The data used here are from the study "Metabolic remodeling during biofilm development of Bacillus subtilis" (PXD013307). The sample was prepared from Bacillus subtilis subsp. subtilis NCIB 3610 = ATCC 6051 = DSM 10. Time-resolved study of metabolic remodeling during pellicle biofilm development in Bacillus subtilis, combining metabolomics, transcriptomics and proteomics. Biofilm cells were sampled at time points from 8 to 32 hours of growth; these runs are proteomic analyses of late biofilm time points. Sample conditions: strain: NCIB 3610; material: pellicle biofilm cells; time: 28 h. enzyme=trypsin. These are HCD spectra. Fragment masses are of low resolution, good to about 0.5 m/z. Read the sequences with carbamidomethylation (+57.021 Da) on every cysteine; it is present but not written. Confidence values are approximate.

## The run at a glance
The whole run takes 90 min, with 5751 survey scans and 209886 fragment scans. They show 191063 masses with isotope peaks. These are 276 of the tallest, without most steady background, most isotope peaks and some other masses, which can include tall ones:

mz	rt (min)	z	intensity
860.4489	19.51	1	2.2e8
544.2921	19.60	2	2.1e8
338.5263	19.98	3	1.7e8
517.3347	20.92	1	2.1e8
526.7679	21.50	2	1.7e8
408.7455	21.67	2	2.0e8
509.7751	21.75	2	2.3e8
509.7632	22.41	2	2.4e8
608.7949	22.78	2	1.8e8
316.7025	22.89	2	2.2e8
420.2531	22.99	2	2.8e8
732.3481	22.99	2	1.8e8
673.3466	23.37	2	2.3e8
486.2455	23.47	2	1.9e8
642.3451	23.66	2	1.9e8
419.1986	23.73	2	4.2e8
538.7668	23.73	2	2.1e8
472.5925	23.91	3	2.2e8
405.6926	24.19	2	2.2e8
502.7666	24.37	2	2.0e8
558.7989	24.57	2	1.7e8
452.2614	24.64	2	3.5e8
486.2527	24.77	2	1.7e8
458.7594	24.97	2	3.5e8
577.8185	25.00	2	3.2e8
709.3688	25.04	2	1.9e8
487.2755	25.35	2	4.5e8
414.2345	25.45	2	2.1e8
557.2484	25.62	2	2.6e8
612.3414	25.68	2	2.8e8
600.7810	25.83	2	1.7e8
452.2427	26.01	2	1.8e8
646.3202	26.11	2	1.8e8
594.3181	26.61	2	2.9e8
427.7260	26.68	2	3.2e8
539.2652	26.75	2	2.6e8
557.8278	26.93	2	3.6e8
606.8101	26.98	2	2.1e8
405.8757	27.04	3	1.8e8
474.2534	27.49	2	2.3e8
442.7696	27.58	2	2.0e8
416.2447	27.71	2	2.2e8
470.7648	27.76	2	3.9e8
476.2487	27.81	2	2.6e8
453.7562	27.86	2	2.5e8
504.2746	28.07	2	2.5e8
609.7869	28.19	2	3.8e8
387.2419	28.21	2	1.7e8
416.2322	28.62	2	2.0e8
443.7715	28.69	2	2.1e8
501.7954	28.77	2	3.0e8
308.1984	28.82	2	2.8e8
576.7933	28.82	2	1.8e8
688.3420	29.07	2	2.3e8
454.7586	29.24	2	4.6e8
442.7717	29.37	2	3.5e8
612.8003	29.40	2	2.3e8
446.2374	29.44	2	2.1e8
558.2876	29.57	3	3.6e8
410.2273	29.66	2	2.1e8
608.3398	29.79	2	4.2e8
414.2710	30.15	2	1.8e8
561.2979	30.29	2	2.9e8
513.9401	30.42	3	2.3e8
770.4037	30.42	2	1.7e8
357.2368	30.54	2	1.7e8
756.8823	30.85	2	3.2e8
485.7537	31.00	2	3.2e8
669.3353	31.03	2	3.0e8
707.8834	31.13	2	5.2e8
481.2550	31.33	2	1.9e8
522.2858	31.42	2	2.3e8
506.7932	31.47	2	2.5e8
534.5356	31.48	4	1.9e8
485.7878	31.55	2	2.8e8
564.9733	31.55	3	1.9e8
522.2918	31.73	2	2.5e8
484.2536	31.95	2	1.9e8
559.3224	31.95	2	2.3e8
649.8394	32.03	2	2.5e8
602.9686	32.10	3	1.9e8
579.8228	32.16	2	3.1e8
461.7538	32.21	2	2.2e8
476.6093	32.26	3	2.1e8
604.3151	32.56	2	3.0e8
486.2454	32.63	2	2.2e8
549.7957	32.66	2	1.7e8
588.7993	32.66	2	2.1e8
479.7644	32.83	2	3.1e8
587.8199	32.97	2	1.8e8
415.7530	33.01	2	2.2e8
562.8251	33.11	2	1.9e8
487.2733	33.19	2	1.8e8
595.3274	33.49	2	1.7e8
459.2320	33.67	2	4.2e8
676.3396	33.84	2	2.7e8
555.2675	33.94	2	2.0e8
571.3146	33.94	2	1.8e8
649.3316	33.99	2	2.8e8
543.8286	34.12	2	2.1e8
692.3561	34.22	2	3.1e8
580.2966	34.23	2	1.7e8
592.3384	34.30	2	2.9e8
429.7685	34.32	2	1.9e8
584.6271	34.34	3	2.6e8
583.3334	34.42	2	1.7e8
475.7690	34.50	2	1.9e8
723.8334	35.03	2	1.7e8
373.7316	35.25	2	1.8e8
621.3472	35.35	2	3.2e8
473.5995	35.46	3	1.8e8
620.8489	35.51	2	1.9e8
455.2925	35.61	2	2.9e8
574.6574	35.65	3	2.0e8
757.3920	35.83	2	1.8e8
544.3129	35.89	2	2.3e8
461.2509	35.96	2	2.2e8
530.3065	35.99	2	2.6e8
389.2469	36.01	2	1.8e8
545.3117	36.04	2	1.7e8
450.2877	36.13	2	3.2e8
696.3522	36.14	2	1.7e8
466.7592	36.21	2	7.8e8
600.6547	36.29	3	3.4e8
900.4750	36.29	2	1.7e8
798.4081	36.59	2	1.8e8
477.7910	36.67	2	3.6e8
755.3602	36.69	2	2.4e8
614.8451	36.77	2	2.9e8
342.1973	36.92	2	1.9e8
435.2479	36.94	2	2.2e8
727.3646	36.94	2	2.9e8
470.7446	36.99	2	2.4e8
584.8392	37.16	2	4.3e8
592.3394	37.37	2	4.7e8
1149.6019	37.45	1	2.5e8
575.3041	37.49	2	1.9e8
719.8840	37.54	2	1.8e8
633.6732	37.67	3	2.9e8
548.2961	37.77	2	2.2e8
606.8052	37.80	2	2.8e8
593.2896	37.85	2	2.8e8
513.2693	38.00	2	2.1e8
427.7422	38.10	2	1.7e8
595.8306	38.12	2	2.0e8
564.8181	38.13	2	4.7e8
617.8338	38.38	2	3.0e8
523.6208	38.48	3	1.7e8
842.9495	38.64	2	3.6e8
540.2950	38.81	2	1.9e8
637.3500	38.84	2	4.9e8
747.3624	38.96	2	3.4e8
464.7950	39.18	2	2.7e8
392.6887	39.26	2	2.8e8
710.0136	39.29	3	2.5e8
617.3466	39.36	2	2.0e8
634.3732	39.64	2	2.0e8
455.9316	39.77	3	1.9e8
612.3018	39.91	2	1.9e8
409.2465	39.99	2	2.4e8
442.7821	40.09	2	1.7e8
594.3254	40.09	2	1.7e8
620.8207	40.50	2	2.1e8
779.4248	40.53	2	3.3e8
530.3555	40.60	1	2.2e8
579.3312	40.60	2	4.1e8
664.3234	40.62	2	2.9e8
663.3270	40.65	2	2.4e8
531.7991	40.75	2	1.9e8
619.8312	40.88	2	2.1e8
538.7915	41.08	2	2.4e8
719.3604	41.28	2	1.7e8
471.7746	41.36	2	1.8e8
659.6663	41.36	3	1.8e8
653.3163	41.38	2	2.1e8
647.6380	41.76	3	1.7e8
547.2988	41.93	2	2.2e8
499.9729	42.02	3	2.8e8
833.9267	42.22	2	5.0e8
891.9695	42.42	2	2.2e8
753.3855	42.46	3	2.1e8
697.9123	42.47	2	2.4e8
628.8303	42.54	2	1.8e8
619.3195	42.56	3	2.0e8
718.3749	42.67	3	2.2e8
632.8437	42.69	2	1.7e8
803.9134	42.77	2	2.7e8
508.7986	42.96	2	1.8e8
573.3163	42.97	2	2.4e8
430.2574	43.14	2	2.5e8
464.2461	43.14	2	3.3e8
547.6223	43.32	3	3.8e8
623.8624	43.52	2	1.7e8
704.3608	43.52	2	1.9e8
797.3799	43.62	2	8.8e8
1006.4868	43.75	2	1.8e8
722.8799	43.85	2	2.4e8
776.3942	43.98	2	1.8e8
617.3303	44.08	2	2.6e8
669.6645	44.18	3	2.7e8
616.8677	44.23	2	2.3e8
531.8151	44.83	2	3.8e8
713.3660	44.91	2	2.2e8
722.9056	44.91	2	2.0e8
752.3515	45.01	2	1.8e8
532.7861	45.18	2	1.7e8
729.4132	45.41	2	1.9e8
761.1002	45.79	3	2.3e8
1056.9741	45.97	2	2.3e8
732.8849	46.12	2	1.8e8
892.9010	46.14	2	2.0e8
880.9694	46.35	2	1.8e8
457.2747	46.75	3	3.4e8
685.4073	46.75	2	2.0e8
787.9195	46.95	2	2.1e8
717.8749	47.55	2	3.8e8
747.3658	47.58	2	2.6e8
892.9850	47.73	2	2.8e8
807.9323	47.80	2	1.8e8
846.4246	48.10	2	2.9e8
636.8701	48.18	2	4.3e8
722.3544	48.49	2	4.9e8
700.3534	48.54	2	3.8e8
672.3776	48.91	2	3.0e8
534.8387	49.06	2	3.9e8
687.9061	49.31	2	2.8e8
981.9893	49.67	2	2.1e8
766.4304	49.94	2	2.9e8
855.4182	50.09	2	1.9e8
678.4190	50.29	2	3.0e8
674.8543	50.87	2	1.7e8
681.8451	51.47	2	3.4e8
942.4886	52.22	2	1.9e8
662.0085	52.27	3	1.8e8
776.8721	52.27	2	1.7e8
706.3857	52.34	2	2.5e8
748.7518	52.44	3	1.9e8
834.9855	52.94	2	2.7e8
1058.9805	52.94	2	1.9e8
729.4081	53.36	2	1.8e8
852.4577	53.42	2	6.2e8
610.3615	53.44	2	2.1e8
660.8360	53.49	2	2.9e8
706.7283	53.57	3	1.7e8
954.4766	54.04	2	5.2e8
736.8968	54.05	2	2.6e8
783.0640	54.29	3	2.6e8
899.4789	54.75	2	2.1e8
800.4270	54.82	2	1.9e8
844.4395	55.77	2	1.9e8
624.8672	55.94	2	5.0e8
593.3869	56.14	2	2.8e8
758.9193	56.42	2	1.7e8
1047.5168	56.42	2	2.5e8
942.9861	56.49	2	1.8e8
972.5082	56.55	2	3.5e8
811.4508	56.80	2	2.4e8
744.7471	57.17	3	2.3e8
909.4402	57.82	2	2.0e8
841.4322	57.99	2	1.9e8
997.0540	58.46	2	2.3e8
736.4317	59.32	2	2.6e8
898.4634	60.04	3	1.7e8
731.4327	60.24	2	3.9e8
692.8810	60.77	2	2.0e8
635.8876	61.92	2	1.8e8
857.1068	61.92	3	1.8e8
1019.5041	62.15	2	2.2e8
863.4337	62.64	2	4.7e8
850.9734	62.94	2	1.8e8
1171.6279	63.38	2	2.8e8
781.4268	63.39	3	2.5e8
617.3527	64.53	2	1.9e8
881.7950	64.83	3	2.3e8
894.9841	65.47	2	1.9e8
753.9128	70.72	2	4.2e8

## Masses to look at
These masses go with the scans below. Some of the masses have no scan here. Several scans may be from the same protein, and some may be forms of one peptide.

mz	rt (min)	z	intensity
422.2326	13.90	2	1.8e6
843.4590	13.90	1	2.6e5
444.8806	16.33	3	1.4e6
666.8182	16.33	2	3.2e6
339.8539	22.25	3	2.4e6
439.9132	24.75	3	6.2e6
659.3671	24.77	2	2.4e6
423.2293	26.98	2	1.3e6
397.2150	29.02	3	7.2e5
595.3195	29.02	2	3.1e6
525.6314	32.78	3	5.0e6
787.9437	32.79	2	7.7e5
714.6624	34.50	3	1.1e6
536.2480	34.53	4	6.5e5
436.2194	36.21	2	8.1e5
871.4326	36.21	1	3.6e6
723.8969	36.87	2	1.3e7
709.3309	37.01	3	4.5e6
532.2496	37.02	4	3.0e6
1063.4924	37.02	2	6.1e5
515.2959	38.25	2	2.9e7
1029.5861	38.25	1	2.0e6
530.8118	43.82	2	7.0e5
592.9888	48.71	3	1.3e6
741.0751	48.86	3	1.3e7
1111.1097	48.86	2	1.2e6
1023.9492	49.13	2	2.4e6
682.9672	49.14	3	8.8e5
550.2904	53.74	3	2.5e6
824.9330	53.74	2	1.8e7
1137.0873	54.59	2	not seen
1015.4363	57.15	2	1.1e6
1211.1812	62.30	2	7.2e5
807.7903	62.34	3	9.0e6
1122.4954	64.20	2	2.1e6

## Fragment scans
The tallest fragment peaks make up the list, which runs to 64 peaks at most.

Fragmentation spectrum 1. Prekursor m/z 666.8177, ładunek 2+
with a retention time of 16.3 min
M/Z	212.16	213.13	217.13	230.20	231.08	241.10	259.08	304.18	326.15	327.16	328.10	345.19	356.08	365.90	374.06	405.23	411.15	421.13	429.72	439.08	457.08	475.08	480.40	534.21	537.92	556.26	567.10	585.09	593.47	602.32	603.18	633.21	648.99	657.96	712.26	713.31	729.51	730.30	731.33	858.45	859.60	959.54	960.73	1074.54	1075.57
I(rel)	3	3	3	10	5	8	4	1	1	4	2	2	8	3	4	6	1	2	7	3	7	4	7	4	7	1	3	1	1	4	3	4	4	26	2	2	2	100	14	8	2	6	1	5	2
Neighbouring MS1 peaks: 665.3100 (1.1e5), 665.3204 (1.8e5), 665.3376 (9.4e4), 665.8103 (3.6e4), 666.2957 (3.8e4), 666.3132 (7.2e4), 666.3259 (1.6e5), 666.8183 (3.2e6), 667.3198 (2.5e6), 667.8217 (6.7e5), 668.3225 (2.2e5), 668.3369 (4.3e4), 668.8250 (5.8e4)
Matched peaks:
241.10: b2-18
259.08: b2
304.18: y2
356.08: b3-18
365.90: y6^2
374.06: b3
405.23: y3
429.72: y7^2
457.08: b4-18
475.08: b4
480.40: y8^2
534.21: y4
537.92: y9^2
602.32: y10^2
603.18: b5
633.21: y5
657.96: precursor-18^2
713.31: y6-17
730.30: y6
731.33: y6 13C
858.45: y7
859.60: y7 13C
959.54: y8
960.73: y8 13C
1074.54: y9
1075.57: y9 13C
Possible identities:
1) EEDTKPVETER 0.99
Source protein: Phenylalanine--tRNA ligase beta subunit (pheT, P17922)

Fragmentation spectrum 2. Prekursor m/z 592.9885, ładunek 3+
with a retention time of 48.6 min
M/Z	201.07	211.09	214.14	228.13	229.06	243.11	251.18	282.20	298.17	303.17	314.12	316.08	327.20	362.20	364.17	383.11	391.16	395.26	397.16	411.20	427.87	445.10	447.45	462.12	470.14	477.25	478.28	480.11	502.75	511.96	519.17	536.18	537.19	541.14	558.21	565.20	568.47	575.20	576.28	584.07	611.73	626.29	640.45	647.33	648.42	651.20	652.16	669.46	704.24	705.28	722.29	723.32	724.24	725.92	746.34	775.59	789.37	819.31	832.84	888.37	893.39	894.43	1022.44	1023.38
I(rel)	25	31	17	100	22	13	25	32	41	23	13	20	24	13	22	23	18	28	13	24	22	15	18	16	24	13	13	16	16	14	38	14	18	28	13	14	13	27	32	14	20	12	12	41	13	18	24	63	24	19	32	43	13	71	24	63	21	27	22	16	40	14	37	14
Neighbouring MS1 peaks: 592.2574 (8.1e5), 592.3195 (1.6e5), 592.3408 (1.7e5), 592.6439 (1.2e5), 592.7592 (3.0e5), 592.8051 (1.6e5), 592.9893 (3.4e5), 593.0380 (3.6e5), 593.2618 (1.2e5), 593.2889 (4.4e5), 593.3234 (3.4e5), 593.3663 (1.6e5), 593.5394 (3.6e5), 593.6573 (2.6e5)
Matched peaks:
228.13: b2
303.17: y2
327.20: b3
447.45: y7^2
511.96: y8^2
519.17: y4
537.19: b5-18
568.47: y9^2
611.73: y10^2
647.33: y5
648.42: y5 13C
669.46: y11^2
725.92: y12^2
746.34: y6
775.59: y13^2
832.84: y14^2
893.39: y7
894.43: y7 13C
1022.44: y8
1023.38: y8 13C
Possible identities:
1) LNVLDSIEFVQSERK 0.99
Source protein: Phenylalanine--tRNA ligase beta subunit (pheT, P17922)

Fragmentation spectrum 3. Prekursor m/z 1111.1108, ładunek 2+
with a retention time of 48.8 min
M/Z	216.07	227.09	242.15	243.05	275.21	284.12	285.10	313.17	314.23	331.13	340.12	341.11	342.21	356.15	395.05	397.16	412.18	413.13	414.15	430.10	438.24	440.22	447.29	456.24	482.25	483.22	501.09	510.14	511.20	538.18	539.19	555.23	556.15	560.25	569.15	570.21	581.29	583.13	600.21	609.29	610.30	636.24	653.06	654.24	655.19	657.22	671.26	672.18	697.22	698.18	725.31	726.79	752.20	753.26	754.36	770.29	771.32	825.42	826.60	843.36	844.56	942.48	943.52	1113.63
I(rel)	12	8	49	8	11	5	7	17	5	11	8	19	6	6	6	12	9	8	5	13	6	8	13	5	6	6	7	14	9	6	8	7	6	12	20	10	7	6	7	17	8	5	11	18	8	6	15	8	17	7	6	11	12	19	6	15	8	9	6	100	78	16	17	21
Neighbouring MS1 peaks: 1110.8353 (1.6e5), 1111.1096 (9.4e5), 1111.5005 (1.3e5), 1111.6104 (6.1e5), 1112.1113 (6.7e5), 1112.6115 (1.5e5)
Matched peaks:
242.15: b3
275.21: y2
313.17: a4
341.11: b4
430.10: y4-17
438.24: b5-17
447.29: y4
538.18: b6-18
539.19: b6-17
560.25: y5
654.24: b7-17
655.19: b7-17 13C
671.26: b7
672.18: b7 13C
726.79: y14^2
753.26: b8-17
754.36: b8-17 13C
770.29: b8
771.32: b8 13C
825.42: y8-18
826.60: y8-18 13C
843.36: y8
942.48: y9
Possible identities:
1) GLAVNTDVPEIGIVPGELGDKK 0.90
Source protein: Penicillin-binding protein 3 (pbpC, P42971)

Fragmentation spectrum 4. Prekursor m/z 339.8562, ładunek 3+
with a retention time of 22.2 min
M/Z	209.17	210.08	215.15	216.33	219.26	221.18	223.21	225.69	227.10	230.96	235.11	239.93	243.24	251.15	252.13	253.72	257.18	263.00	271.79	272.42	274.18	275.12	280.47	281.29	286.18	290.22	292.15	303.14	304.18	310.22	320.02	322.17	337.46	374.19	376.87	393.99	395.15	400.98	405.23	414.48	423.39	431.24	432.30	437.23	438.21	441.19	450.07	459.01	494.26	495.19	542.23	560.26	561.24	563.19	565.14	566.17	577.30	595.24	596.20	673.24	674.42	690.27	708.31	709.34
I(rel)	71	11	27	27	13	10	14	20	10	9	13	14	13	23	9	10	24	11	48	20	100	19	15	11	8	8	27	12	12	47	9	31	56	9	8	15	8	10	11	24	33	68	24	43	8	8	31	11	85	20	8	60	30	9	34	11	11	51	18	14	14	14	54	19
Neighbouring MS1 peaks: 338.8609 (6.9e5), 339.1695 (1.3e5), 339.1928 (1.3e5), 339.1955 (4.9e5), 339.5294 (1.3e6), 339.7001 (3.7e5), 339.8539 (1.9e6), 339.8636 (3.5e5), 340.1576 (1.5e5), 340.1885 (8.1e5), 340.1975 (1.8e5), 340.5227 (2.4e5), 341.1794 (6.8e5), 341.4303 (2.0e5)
Matched peaks:
274.18: y2
292.15: b3-18
310.22: b3
423.39: y7^2
437.23: y3
438.21: y3 13C
459.01: y8^2
494.26: y4
495.19: y4 13C
595.24: y5
596.20: y5 13C
708.31: y6
709.34: y6 13C
Possible identities:
1) TAHLTGYVR 0.99
Source protein: Penicillin-binding protein 3 (pbpC, P42971)

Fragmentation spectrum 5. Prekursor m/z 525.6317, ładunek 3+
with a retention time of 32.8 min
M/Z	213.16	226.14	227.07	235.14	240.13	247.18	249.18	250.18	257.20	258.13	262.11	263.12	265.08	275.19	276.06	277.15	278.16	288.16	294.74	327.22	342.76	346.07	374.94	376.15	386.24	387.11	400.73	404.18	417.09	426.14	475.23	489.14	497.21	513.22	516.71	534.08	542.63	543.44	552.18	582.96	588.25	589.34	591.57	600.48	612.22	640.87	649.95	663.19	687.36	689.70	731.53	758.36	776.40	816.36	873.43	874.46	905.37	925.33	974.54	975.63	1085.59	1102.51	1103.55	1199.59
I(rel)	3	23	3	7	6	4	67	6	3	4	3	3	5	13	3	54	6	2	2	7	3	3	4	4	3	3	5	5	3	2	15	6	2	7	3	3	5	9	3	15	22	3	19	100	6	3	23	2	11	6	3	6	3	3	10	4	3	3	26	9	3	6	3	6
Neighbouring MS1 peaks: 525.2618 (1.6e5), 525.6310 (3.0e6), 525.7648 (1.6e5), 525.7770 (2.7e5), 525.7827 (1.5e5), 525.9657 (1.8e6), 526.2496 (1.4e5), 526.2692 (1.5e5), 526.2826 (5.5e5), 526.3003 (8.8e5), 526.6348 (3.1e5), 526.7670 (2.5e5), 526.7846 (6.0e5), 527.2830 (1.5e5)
Matched peaks:
249.18: a2
258.13: y2-17
275.19: y2
277.15: b2
376.15: b3
386.24: y3-18
404.18: y3
475.23: y4
588.25: y5
589.34: y5 13C
591.57: y11-18^2 or y11-17^2
600.48: y11^2
649.95: y12^2
687.36: y6
731.53: y13^2
816.36: y7
873.43: y8
874.46: y8 13C
974.54: y9
975.63: y9 13C
1102.51: y10
1103.55: y10 13C
1199.59: y11
Possible identities:
1) IYVPQTGEVIAEKK 0.99
Source protein: Penicillin-binding protein 3 (pbpC, P42971)

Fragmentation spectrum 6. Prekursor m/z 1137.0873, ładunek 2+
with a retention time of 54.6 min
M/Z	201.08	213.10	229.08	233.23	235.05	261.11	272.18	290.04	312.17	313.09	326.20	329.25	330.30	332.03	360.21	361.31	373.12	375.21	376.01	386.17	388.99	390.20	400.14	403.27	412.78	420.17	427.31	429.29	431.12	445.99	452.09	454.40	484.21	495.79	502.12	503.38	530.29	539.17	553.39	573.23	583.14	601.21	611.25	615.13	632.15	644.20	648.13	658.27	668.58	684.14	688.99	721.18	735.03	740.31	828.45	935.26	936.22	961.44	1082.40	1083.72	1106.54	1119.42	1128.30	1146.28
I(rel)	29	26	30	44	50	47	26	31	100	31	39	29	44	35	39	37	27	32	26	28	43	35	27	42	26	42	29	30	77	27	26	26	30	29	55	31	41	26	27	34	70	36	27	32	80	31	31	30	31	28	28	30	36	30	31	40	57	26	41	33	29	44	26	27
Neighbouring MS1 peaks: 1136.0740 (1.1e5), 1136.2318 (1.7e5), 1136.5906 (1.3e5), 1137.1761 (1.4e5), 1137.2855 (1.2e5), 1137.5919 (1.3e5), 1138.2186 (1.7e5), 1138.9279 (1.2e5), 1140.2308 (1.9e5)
Matched peaks: none
Possible identities: none found

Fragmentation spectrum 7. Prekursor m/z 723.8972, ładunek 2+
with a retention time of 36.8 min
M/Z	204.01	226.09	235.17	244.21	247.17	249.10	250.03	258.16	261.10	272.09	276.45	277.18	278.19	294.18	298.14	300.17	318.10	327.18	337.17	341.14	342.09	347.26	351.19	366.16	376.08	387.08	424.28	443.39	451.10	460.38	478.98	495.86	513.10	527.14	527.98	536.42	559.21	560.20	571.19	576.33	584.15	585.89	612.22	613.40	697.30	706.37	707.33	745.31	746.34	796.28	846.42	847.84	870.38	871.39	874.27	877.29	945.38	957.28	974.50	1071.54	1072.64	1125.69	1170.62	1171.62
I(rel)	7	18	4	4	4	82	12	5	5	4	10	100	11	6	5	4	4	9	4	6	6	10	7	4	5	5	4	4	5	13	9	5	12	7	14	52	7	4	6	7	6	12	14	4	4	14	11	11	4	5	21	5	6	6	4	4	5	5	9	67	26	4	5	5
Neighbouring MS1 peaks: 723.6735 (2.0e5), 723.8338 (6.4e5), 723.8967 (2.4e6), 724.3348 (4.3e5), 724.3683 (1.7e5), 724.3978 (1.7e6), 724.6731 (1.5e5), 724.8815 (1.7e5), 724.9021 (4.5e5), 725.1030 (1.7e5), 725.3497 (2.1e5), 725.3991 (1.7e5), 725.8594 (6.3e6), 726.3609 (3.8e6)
Relative to scan 5, the neutral mass is about 128.09 Da lighter. Shared peaks include scan 5's b2 and b3. Moved by the same mass: that scan's y4 to 347.26 (y3 here), y5 to 460.38 (y4 here), y6 to 559.21 (y5 here), y8 to 745.31 (y7 here), y9 to 846.42 (y8 here).
Matched peaks:
249.10: a2
258.16: y2-18
277.18: b2
347.26: y3
376.08: b3
443.39: y4-17
460.38: y4
478.98: y9-18^2
536.42: y10^2
559.21: y5
560.20: y5 13C
584.15: b5-17
585.89: y11^2
745.31: y7
746.34: y7 13C
846.42: y8
870.38: b8-18
871.39: b8-17
974.50: y9
1071.54: y10
1072.64: y10 13C
1170.62: y11
Possible identities:
1) IYVPQTGEVIAEK 0.99
Source protein: Penicillin-binding protein 3 (pbpC, P42971)

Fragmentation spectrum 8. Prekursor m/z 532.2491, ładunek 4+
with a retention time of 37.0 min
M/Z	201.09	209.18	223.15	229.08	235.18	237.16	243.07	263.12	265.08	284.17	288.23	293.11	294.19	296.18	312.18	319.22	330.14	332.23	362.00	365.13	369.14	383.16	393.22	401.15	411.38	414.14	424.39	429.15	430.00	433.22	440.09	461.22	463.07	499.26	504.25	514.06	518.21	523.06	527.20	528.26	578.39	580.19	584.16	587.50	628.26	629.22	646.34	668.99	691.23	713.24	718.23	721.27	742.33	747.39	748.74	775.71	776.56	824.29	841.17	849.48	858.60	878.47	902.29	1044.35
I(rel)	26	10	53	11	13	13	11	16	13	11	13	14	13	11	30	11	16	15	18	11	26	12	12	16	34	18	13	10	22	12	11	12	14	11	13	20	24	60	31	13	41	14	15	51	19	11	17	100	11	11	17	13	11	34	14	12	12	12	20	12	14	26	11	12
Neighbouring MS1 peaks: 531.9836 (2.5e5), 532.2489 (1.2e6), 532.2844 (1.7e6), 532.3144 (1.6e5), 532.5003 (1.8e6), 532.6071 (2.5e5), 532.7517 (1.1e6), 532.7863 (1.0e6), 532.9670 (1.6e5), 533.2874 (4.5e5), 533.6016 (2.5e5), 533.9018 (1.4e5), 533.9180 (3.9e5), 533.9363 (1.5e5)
Matched peaks:
201.09: a2
229.08: b2
312.18: b3-18
330.14: b3
332.23: y3
429.15: b4
461.22: y4
523.06: y9^2
578.39: y10-18^2
587.50: y10^2
668.99: y11^2
691.23: b6
718.23: y12^2
721.27: y6
775.71: y13^2
849.48: y14^2
858.60: y7
1044.35: y9
Possible identities:
1) EVTVFDVYEGEHMEEGKK 0.99
Source protein: Phenylalanine--tRNA ligase beta subunit (pheT, P17922)

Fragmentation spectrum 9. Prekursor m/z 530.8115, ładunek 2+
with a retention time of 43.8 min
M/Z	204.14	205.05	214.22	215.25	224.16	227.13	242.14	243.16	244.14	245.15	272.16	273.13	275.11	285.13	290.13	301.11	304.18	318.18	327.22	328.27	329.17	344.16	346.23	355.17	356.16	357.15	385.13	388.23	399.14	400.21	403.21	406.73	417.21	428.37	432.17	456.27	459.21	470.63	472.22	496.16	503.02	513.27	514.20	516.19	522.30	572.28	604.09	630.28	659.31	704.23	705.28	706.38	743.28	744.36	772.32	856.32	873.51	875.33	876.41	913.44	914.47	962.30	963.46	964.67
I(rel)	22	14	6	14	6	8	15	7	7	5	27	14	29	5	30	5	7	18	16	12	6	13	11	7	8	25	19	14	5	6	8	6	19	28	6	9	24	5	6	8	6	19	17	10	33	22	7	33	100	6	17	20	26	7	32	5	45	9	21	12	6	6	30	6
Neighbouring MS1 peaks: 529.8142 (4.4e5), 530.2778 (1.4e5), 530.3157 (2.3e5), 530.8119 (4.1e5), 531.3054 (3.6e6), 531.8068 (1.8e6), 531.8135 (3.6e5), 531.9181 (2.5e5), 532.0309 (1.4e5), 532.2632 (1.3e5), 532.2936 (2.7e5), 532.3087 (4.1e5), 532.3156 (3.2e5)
Matched peaks:
204.14: y2
205.05: b2
275.11: y3
290.13: a3
301.11: b3-17
318.18: b3
346.23: y4
400.21: y5-17
403.21: a4
417.21: y5
516.19: y6
630.28: y7
743.28: y8
744.36: y8 13C
913.44: y10
914.47: b10
Possible identities:
1) FGLLNVAAAGK 0.99
Source protein: Sensor histidine kinase YhcY (yhcY, O07527)

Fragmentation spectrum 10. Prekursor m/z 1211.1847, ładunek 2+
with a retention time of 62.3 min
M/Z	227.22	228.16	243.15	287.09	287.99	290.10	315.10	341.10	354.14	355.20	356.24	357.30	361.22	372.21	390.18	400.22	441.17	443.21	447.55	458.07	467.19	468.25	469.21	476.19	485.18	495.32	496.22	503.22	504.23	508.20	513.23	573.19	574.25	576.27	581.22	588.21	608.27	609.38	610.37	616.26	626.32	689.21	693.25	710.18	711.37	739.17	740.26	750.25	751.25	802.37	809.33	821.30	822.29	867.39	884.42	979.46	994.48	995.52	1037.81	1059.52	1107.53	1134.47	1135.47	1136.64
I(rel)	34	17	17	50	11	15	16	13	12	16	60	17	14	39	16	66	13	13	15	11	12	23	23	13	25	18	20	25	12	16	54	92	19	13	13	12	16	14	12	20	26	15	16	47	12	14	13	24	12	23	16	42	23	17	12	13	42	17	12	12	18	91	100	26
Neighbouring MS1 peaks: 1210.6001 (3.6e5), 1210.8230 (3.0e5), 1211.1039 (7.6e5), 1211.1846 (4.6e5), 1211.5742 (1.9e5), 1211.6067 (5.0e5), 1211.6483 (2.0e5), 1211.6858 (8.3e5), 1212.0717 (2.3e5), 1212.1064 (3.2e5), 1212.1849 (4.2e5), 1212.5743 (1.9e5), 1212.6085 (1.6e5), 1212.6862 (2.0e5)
Matched peaks:
287.09: b3
372.21: a4
400.22: b4
476.19: y4
485.18: a5
495.32: b5-18
496.22: b5-17
513.23: b5
573.19: y5
574.25: y5 13C
608.27: b6-18
626.32: b6
693.25: y6-17
710.18: y6
711.37: y6 13C
809.33: y7
867.39: b9-17
884.42: b9
979.46: b10-18
994.48: y9
995.52: y9 13C
1107.53: y10
Possible identities:
1) TANILLNGSLIGFIGQVHPSLEK 0.99
Source protein: Phenylalanine--tRNA ligase beta subunit (pheT, P17922)

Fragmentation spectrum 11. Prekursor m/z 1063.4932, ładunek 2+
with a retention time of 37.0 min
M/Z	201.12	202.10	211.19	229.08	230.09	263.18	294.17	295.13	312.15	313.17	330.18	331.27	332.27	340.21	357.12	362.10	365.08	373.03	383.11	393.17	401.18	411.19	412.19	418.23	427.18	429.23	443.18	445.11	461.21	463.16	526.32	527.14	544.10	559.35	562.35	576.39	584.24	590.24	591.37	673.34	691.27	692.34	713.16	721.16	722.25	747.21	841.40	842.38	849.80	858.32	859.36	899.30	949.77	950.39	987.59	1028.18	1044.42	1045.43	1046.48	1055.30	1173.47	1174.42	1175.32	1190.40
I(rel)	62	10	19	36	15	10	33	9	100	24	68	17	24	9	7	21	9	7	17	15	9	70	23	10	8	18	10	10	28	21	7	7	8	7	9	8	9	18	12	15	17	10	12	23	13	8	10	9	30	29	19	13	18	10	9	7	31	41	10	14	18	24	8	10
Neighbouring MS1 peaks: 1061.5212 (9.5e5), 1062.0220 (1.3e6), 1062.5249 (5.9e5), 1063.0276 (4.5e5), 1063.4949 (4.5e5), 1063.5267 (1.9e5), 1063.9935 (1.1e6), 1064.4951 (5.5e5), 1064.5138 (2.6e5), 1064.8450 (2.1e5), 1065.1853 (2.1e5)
Same neutral mass as scan 8, in a different charge state and at about the same time. Shared peaks include that scan's b3, b4, b6, y3, y4, y6, y7 and y9.
Matched peaks:
201.12: a2
229.08: b2
312.15: b3-18
330.18: b3
332.27: y3
401.18: a4
411.19: b4-18
412.19: b4-18 13C
429.23: b4
443.18: y4-18
461.21: y4
559.35: b5-17
576.39: b5
590.24: y5
673.34: b6-18
691.27: b6
692.34: b6 13C
721.16: y6
722.25: y6 13C
858.32: y7
859.36: y7 13C
1044.42: y9
1173.47: y10
Possible identities:
1) EVTVFDVYEGEHMEEGKK 0.99
Source protein: Phenylalanine--tRNA ligase beta subunit (pheT, P17922)

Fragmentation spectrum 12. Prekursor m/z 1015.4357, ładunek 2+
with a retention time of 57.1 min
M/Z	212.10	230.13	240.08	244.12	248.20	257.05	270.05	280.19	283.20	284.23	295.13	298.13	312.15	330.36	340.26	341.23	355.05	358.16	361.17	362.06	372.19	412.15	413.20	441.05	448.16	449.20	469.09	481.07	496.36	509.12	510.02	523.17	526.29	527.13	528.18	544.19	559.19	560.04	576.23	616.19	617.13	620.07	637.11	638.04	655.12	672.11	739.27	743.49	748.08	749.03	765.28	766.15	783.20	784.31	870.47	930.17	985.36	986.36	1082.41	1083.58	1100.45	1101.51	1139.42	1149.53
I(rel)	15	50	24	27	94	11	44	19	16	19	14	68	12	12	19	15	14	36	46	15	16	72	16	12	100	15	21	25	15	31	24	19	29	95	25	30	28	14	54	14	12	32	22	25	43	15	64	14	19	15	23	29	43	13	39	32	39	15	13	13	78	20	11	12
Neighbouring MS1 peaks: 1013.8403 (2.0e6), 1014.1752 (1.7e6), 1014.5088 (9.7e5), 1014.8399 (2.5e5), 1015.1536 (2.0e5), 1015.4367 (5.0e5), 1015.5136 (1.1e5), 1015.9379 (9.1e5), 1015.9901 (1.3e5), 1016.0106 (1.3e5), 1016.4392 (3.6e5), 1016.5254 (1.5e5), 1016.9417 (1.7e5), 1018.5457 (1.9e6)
Matched peaks:
248.20: y2
270.05: a2
298.13: b2
361.17: y3
362.06: y3 13C
412.15: b3
413.20: b3 13C
448.16: y4
449.20: y4 13C
509.12: b4-18
527.13: b4
528.18: b4 13C
559.19: y5-17
560.04: y5-17 13C
576.23: y5
637.11: b5-18
638.04: b5-17
655.12: b5
739.27: y6
765.28: b6-18
766.15: b6-17
783.20: b6
784.31: b6 13C
870.47: y7
930.17: b7
985.36: y8
986.36: y8 13C
1082.41: y9-18
1100.45: y9
1101.51: y9 13C
Possible identities:
1) [Gln->pyro-Glu]-QWNDQQFDDMYQSLTK 0.99
Source protein: Penicillin-binding protein 3 (pbpC, P42971)

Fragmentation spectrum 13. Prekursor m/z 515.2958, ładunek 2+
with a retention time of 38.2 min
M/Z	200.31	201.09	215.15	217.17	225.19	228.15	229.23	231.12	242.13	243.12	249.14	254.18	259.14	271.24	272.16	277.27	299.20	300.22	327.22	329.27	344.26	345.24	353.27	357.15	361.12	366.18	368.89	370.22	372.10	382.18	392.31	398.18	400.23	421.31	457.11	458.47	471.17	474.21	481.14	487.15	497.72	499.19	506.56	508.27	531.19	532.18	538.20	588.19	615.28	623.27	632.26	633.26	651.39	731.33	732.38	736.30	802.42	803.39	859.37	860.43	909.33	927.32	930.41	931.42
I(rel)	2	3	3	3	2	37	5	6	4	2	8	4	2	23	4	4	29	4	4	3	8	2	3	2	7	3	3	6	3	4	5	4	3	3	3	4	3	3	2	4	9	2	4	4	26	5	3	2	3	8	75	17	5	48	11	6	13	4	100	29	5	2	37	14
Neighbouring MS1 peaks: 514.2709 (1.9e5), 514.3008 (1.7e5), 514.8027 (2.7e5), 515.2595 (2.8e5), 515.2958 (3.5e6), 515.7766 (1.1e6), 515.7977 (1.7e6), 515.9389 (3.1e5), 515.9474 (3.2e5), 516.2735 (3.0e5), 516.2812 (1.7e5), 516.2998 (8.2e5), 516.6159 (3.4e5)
Matched peaks:
228.15: b3
271.24: a4
299.20: b4
361.12: y2
398.18: b5
471.17: a6
474.21: y3
481.14: b6-18
499.19: b6
531.19: y4
532.18: y4 13C
538.20: b7-18
615.28: y5-17
632.26: y5
633.26: y5 13C
651.39: b8-18
731.33: y6
732.38: y6 13C
802.42: y7
803.39: y7 13C
859.37: y8
860.43: y8 13C
930.41: y9
931.42: y9 13C
Possible identities:
1) VAGAVTGLWR 0.99
Source protein: Phenylalanine--tRNA ligase beta subunit (pheT, P17922)

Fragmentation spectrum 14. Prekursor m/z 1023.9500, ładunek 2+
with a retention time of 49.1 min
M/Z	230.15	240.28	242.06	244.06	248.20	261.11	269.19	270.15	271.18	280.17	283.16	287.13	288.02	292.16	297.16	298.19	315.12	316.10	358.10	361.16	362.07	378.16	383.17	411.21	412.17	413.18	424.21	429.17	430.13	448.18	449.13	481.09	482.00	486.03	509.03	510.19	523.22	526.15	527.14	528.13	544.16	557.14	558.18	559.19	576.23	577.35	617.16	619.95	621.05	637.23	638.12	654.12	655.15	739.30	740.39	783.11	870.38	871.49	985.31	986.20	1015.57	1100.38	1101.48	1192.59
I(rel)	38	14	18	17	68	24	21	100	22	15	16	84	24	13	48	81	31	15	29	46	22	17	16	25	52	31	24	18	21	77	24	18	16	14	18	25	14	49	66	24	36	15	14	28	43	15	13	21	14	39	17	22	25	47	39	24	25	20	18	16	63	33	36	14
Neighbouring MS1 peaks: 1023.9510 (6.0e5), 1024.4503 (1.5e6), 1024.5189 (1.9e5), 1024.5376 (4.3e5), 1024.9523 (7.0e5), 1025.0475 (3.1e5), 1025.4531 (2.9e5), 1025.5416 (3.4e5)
Relative to scan 12, this peptide measures about 17.03 Da heavier. Recurring here: that scan's y2, y3, y4, y5, y6, y7, y8 and y9. Moved by the same mass: that scan's b2 to 315.12, b3 to 429.17, b4 to 544.16.
Matched peaks:
248.20: y2
287.13: a2
315.12: b2
361.16: y3
412.17: b3-17
429.17: b3
448.18: y4
449.13: y4 13C
526.15: b4-18
527.14: b4-17
528.13: b4-17 13C
544.16: b4
559.19: y5-17
576.23: y5
577.35: y5 13C
654.12: b5-18
655.15: b5-17
739.30: y6
870.38: y7
985.31: y8
1100.38: y9
Possible identities:
1) QWNDQQFDDMYQSLTK 0.99
Source protein: Penicillin-binding protein 3 (pbpC, P42971)

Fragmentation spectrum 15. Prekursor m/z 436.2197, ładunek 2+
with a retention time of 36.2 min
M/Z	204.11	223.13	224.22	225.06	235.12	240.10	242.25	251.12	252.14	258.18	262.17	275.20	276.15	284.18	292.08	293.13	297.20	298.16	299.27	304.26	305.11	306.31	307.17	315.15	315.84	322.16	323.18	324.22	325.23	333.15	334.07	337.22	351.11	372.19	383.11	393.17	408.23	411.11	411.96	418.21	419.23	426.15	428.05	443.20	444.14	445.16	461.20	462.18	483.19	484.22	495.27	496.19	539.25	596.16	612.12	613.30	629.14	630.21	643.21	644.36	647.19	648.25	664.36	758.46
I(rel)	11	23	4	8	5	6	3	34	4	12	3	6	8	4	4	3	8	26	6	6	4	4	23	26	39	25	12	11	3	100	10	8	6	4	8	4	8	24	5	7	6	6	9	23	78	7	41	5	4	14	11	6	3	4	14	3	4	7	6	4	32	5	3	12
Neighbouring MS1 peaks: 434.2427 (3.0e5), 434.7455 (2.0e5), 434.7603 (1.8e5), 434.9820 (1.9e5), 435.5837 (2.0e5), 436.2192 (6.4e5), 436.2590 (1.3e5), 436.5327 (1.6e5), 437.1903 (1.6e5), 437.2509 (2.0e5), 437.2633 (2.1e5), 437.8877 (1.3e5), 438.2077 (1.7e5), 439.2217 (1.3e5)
Matched peaks:
225.06: b2
258.18: y2-18
276.15: y2
315.15: y3-18 or y5-18^2
333.15: y3
383.11: a3
393.17: b3-18
411.11: b3
411.96: b3 13C
443.20: y4-18
444.14: y4-17
445.16: y4-17 13C
461.20: y4
462.18: y4 13C
539.25: b4
596.16: b5
630.21: y5-17
647.19: y5
648.25: y5 13C
Possible identities:
1) [Gln->pyro-Glu]-QLWQGEK 0.99
Source protein: Phenylalanine--tRNA ligase beta subunit (pheT, P17922)

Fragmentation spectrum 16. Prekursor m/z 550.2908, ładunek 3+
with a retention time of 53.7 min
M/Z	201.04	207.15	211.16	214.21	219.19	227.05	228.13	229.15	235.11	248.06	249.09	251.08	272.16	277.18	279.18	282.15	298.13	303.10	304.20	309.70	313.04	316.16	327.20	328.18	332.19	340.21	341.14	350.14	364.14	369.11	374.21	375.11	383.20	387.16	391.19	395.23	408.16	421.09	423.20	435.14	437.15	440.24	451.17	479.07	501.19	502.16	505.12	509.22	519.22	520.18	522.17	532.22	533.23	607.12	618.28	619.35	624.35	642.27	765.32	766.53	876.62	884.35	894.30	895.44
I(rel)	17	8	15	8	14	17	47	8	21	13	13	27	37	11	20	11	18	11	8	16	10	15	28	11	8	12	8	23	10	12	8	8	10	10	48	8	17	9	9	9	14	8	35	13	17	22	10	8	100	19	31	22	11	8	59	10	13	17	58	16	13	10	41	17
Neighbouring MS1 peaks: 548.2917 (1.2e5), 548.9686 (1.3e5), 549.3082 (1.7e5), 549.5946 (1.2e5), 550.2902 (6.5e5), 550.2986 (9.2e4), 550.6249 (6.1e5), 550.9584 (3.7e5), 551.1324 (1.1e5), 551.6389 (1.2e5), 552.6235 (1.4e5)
Relative to scan 2, the neutral mass is about 128.09 Da lighter. Recurring here: that scan's b2 and b3. Shifted by that mass, divided by the ion's charge: that scan's y4 to 391.19 (y3 here), y5 to 519.22 (y4 here), y6 to 618.28 (y5 here), y7 to 765.32 (y6 here), y7^2 to 383.20 (y6^2 here).
Matched peaks:
228.13: b2
327.20: b3
383.20: y6^2
391.19: y3
423.20: b4-17
440.24: b4
501.19: y4-18
502.16: y4-17
519.22: y4
520.18: y4 13C
618.28: y5
619.35: y5 13C
624.35: b6-18
642.27: b6
765.32: y6
884.35: b8
894.30: y7
895.44: y7 13C
Possible identities:
1) LNVLDSIEFVQSER 0.99
Source protein: Phenylalanine--tRNA ligase beta subunit (pheT, P17922)

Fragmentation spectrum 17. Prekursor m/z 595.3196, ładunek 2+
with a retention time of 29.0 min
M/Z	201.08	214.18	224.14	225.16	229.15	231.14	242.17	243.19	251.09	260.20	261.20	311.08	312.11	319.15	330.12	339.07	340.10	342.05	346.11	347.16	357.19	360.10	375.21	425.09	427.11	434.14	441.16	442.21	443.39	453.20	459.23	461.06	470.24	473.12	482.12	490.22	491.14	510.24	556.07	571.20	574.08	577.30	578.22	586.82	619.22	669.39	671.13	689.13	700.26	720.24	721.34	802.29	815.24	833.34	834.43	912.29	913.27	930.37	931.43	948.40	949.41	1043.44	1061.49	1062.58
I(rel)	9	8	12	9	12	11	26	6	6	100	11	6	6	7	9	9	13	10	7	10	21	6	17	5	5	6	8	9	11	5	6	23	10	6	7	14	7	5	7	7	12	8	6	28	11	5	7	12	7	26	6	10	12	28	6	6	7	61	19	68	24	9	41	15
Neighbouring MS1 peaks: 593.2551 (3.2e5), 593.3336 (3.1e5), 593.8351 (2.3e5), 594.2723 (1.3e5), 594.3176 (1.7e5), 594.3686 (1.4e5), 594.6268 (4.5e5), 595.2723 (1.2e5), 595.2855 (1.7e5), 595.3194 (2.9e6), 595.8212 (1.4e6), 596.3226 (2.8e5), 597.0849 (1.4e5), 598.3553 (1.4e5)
Matched peaks:
214.18: a2
224.14: b2-18
242.17: b2
260.20: y2
339.07: b3-18
340.10: b3-17
357.19: b3
375.21: y3
442.21: a4
453.20: b4-17
470.24: b4
473.12: y4-17
490.22: y4
571.20: b5
619.22: y5
700.26: b6
720.24: y6
721.34: y6 13C
833.34: y7
834.43: y7 13C
912.29: b8-18
913.27: b8-17
930.37: b8
948.40: y8
949.41: y8 13C
1043.44: b9
1061.49: y9
1062.58: y9 13C
Possible identities:
1) KLDLTEDDIK 0.99
Source protein: Penicillin-binding protein 3 (pbpC, P42971)

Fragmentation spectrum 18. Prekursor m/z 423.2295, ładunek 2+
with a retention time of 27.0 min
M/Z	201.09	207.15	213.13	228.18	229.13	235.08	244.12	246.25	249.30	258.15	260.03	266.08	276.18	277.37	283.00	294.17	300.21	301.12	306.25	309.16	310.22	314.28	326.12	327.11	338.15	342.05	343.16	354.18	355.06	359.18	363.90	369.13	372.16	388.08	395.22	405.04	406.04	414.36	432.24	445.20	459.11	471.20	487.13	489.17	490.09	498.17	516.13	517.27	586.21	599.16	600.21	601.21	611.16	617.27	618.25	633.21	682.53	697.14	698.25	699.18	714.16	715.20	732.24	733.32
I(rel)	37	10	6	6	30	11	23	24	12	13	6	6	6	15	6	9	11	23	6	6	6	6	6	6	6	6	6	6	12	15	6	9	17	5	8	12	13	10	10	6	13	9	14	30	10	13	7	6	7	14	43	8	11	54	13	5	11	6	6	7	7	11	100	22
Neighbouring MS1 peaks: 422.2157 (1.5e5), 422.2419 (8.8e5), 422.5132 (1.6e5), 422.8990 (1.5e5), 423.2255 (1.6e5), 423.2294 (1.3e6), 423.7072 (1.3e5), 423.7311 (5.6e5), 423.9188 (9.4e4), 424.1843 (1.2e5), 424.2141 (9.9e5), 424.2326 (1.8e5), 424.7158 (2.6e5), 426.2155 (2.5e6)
Matched peaks:
201.09: a2
228.18: y2-18
229.13: b2
246.25: y2
432.24: y3
489.17: y4
490.09: y4 13C
600.21: b5
601.21: b5 13C
617.27: y5
618.25: y5 13C
699.18: b6
732.24: y6
733.32: y6 13C
Possible identities:
1) LDQGWVK 0.99
Source protein: Penicillin-binding protein 3 (pbpC, P42971)

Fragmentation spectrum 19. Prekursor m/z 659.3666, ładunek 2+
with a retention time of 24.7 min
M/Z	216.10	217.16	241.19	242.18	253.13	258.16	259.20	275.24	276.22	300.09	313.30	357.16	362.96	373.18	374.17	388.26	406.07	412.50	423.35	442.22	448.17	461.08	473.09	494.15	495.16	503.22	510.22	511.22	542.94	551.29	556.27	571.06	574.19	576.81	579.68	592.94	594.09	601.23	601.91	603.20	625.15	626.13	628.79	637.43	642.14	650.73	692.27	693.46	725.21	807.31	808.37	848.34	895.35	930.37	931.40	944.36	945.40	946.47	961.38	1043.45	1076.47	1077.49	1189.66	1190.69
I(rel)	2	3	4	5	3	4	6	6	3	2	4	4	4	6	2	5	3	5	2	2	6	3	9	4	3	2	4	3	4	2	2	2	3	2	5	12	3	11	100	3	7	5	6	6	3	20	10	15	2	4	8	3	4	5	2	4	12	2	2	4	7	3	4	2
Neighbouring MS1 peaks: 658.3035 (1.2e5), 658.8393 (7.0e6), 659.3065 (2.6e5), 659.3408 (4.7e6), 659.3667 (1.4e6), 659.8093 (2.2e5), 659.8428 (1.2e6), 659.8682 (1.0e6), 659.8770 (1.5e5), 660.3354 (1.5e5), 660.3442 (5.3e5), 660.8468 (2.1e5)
Relative to scan 17, the neutral mass is about 128.09 Da heavier. Recurring here: scan 17's b2, b3, b8 and b9. Shifted by that mass: that scan's y2 to 388.26 (y3 here), y3 to 503.22 (y4 here), y6 to 848.34 (y7 here), y8 to 1076.47 (y9 here), y9 to 1189.66 (y10 here).
Matched peaks:
242.18: b2
258.16: y2-17
275.24: y2
357.16: b3
388.26: y3
442.22: a4
503.22: y4
601.23: y5-17
848.34: y7
930.37: b8
931.40: b8 13C
1043.45: b9
1076.47: y9
1077.49: y9 13C
1189.66: y10
1190.69: y10 13C
Possible identities:
1) KLDLTEDDIKK 0.99
Source protein: Penicillin-binding protein 3 (pbpC, P42971)

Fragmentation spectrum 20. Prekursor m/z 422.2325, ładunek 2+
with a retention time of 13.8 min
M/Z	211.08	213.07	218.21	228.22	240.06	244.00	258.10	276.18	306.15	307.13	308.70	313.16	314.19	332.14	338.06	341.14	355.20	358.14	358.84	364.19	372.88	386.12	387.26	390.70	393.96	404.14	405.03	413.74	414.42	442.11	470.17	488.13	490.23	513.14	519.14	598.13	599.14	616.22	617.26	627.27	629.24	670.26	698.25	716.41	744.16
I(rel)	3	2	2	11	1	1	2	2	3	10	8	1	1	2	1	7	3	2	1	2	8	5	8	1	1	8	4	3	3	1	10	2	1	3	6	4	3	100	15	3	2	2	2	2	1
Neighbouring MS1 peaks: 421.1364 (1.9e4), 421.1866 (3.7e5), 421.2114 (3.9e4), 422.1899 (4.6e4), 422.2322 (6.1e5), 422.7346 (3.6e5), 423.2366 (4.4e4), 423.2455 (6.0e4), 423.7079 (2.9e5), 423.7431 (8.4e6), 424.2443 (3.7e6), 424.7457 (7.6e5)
Matched peaks:
211.08: b2-17
228.22: b2
307.13: b3-18
308.70: y5^2
372.88: y6^2
386.12: y3-18
387.26: y3-17
404.14: y3
519.14: y4
598.13: y5-18
616.22: y5
617.26: y5 13C
Possible identities:
1) VKPDQEK 0.99
Source protein: Penicillin-binding protein 3 (pbpC, P42971)

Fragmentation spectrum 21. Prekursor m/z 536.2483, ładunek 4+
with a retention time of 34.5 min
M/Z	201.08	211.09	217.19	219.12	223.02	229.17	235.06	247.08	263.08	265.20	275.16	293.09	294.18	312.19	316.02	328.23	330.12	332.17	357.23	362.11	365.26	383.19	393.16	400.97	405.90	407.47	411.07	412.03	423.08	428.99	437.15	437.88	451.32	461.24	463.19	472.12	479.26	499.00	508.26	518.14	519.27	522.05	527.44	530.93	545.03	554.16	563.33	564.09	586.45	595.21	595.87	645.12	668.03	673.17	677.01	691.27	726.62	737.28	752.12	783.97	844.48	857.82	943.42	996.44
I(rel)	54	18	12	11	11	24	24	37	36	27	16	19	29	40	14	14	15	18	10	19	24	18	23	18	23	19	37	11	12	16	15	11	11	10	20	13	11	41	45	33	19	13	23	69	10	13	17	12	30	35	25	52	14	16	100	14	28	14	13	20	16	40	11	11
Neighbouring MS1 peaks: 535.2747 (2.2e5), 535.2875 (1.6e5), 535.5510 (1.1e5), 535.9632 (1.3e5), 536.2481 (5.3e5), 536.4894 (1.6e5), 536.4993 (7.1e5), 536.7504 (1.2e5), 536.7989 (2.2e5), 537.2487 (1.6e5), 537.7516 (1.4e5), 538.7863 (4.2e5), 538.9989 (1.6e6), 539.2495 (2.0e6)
Against scan 11, the neutral mass is about 15.99 Da heavier. Recurring here: scan 11's b2, b3, b6, y3 and y4. Moved by the same mass: that scan's y6 to 737.28.
Matched peaks:
201.08: a2
211.09: b2-18
229.17: b2
275.16: y2
312.19: b3-18
330.12: b3
332.17: y3
437.88: y7^2
461.24: y4
530.93: y9^2
595.21: y10^2
677.01: y11^2
691.27: b6
726.62: y12^2
737.28: y6
783.97: y13^2
857.82: y14^2
Possible identities:
1) EVTVFDVYEGEHM[Oxidation]EEGKK 0.99
Source protein: Phenylalanine--tRNA ligase beta subunit (pheT, P17922)

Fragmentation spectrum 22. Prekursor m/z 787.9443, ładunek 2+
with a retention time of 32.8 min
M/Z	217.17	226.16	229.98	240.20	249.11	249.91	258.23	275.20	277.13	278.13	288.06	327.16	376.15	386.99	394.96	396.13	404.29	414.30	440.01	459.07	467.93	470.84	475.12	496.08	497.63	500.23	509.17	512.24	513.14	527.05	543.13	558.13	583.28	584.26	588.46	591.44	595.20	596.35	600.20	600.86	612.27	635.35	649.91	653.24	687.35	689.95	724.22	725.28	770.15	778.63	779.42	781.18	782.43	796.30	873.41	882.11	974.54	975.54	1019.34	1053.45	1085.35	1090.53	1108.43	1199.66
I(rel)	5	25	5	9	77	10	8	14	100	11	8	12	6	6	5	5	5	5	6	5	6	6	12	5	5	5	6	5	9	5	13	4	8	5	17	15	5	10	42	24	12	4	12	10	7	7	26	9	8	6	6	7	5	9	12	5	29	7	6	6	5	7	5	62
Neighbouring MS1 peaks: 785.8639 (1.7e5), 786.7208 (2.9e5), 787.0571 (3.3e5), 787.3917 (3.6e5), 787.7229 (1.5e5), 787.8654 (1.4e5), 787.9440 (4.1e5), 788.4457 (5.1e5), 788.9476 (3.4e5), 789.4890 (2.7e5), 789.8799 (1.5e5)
Same neutral mass as scan 5, at another charge and at about the same time. The peaks in common include that scan's y3, y5, y6, y8, y9, y11, y11^2 and y12^2.
Matched peaks:
249.11: a2
258.23: y2-17
275.20: y2
277.13: b2
376.15: b3
404.29: y3
583.28: b5-18
588.46: y5
591.44: y11-18^2
600.20: y11^2
649.91: y12^2
687.35: y6
873.41: y8
974.54: y9
975.54: y9 13C
1199.66: y11
Possible identities:
1) IYVPQTGEVIAEKK 0.99
Source protein: Penicillin-binding protein 3 (pbpC, P42971)

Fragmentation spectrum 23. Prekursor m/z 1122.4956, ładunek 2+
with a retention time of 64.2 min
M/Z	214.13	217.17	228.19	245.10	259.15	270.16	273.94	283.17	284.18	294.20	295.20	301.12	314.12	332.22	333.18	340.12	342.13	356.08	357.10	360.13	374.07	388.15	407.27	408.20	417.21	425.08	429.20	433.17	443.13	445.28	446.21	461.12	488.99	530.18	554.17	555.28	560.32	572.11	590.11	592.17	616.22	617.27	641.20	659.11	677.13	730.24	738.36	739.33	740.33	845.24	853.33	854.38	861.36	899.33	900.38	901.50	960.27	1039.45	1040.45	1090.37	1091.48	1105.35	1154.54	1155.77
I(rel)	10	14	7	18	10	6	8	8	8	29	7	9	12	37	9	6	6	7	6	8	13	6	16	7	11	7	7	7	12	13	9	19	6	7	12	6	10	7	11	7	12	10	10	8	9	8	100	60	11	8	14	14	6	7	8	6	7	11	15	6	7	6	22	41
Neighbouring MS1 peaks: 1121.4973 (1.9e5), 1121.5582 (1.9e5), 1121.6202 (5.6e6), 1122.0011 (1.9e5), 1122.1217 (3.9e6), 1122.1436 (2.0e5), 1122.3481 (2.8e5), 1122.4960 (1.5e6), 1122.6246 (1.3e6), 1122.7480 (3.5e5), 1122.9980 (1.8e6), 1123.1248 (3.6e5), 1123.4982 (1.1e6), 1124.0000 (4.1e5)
Matched peaks:
217.17: b2
294.20: y2
314.12: b3-18
332.22: b3
407.27: y3
433.17: a4
443.13: b4-18
461.12: b4
554.17: y4
572.11: b5-18
590.11: b5
641.20: y5
659.11: b6-18
677.13: b6
738.36: y6
739.33: y6 13C
845.24: b7-18
853.33: y7
960.27: b8-17
1039.45: y8
1090.37: b9
1154.54: y9
Possible identities:
1) TDDEESWNIDWDPSFIFK 0.99
Source protein: Penicillin-binding protein 3 (pbpC, P42971)

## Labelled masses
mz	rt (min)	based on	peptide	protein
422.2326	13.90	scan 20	VKPDQEK	pbpC
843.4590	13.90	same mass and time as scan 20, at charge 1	VKPDQEK	pbpC
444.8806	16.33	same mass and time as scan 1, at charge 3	EEDTKPVETER	pheT
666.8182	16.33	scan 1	EEDTKPVETER	pheT
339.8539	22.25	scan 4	TAHLTGYVR	pbpC
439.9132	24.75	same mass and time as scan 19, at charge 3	KLDLTEDDIKK	pbpC
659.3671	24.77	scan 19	KLDLTEDDIKK	pbpC
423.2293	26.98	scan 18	LDQGWVK	pbpC
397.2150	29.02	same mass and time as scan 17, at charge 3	KLDLTEDDIK	pbpC
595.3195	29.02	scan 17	KLDLTEDDIK	pbpC
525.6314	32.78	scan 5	IYVPQTGEVIAEKK	pbpC
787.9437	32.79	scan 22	IYVPQTGEVIAEKK	pbpC
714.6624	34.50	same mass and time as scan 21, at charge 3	EVTVFDVYEGEHM[Oxidation]EEGKK	pheT
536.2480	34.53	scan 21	EVTVFDVYEGEHM[Oxidation]EEGKK	pheT
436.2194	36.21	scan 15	[Gln->pyro-Glu]-QLWQGEK	pheT
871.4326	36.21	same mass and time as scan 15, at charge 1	[Gln->pyro-Glu]-QLWQGEK	pheT
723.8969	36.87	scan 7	IYVPQTGEVIAEK	pbpC
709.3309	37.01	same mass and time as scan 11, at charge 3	EVTVFDVYEGEHMEEGKK	pheT
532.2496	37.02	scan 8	EVTVFDVYEGEHMEEGKK	pheT
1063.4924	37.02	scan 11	EVTVFDVYEGEHMEEGKK	pheT
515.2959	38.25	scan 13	VAGAVTGLWR	pheT
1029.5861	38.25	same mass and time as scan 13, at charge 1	VAGAVTGLWR	pheT
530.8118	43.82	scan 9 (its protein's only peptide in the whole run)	FGLLNVAAAGK	yhcY (rests on one peptide)
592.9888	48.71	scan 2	LNVLDSIEFVQSERK	pheT
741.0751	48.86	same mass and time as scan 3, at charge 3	GLAVNTDVPEIGIVPGELGDKK	pbpC
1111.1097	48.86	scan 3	GLAVNTDVPEIGIVPGELGDKK	pbpC
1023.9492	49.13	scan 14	QWNDQQFDDMYQSLTK	pbpC
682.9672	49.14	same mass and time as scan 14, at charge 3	QWNDQQFDDMYQSLTK	pbpC
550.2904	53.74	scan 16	LNVLDSIEFVQSER	pheT
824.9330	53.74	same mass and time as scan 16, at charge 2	LNVLDSIEFVQSER	pheT
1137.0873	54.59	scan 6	unknown	-
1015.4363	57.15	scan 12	[Gln->pyro-Glu]-QWNDQQFDDMYQSLTK	pbpC
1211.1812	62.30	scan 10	TANILLNGSLIGFIGQVHPSLEK	pheT
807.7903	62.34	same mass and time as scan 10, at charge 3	TANILLNGSLIGFIGQVHPSLEK	pheT
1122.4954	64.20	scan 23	TDDEESWNIDWDPSFIFK	pbpC

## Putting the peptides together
- Scans 1, 2, 8, 10, 11, 13, 15, 16 and 21: 7 peptides of Phenylalanine--tRNA ligase beta subunit (pheT, P17922). These scans cover residues 589-609, 611-617, 636-650, 657-679 and 746-763 of its 804 residues.
- Scans 3, 4, 5, 7, 12, 14, 17, 18, 19, 20, 22 and 23: 10 peptides of Penicillin-binding protein 3 (pbpC, P42971). These scans cover residues 37-52, 125-142, 169-190, 200-210, 212-218, 228-234, 261-269 and 311-324 of its 668 residues.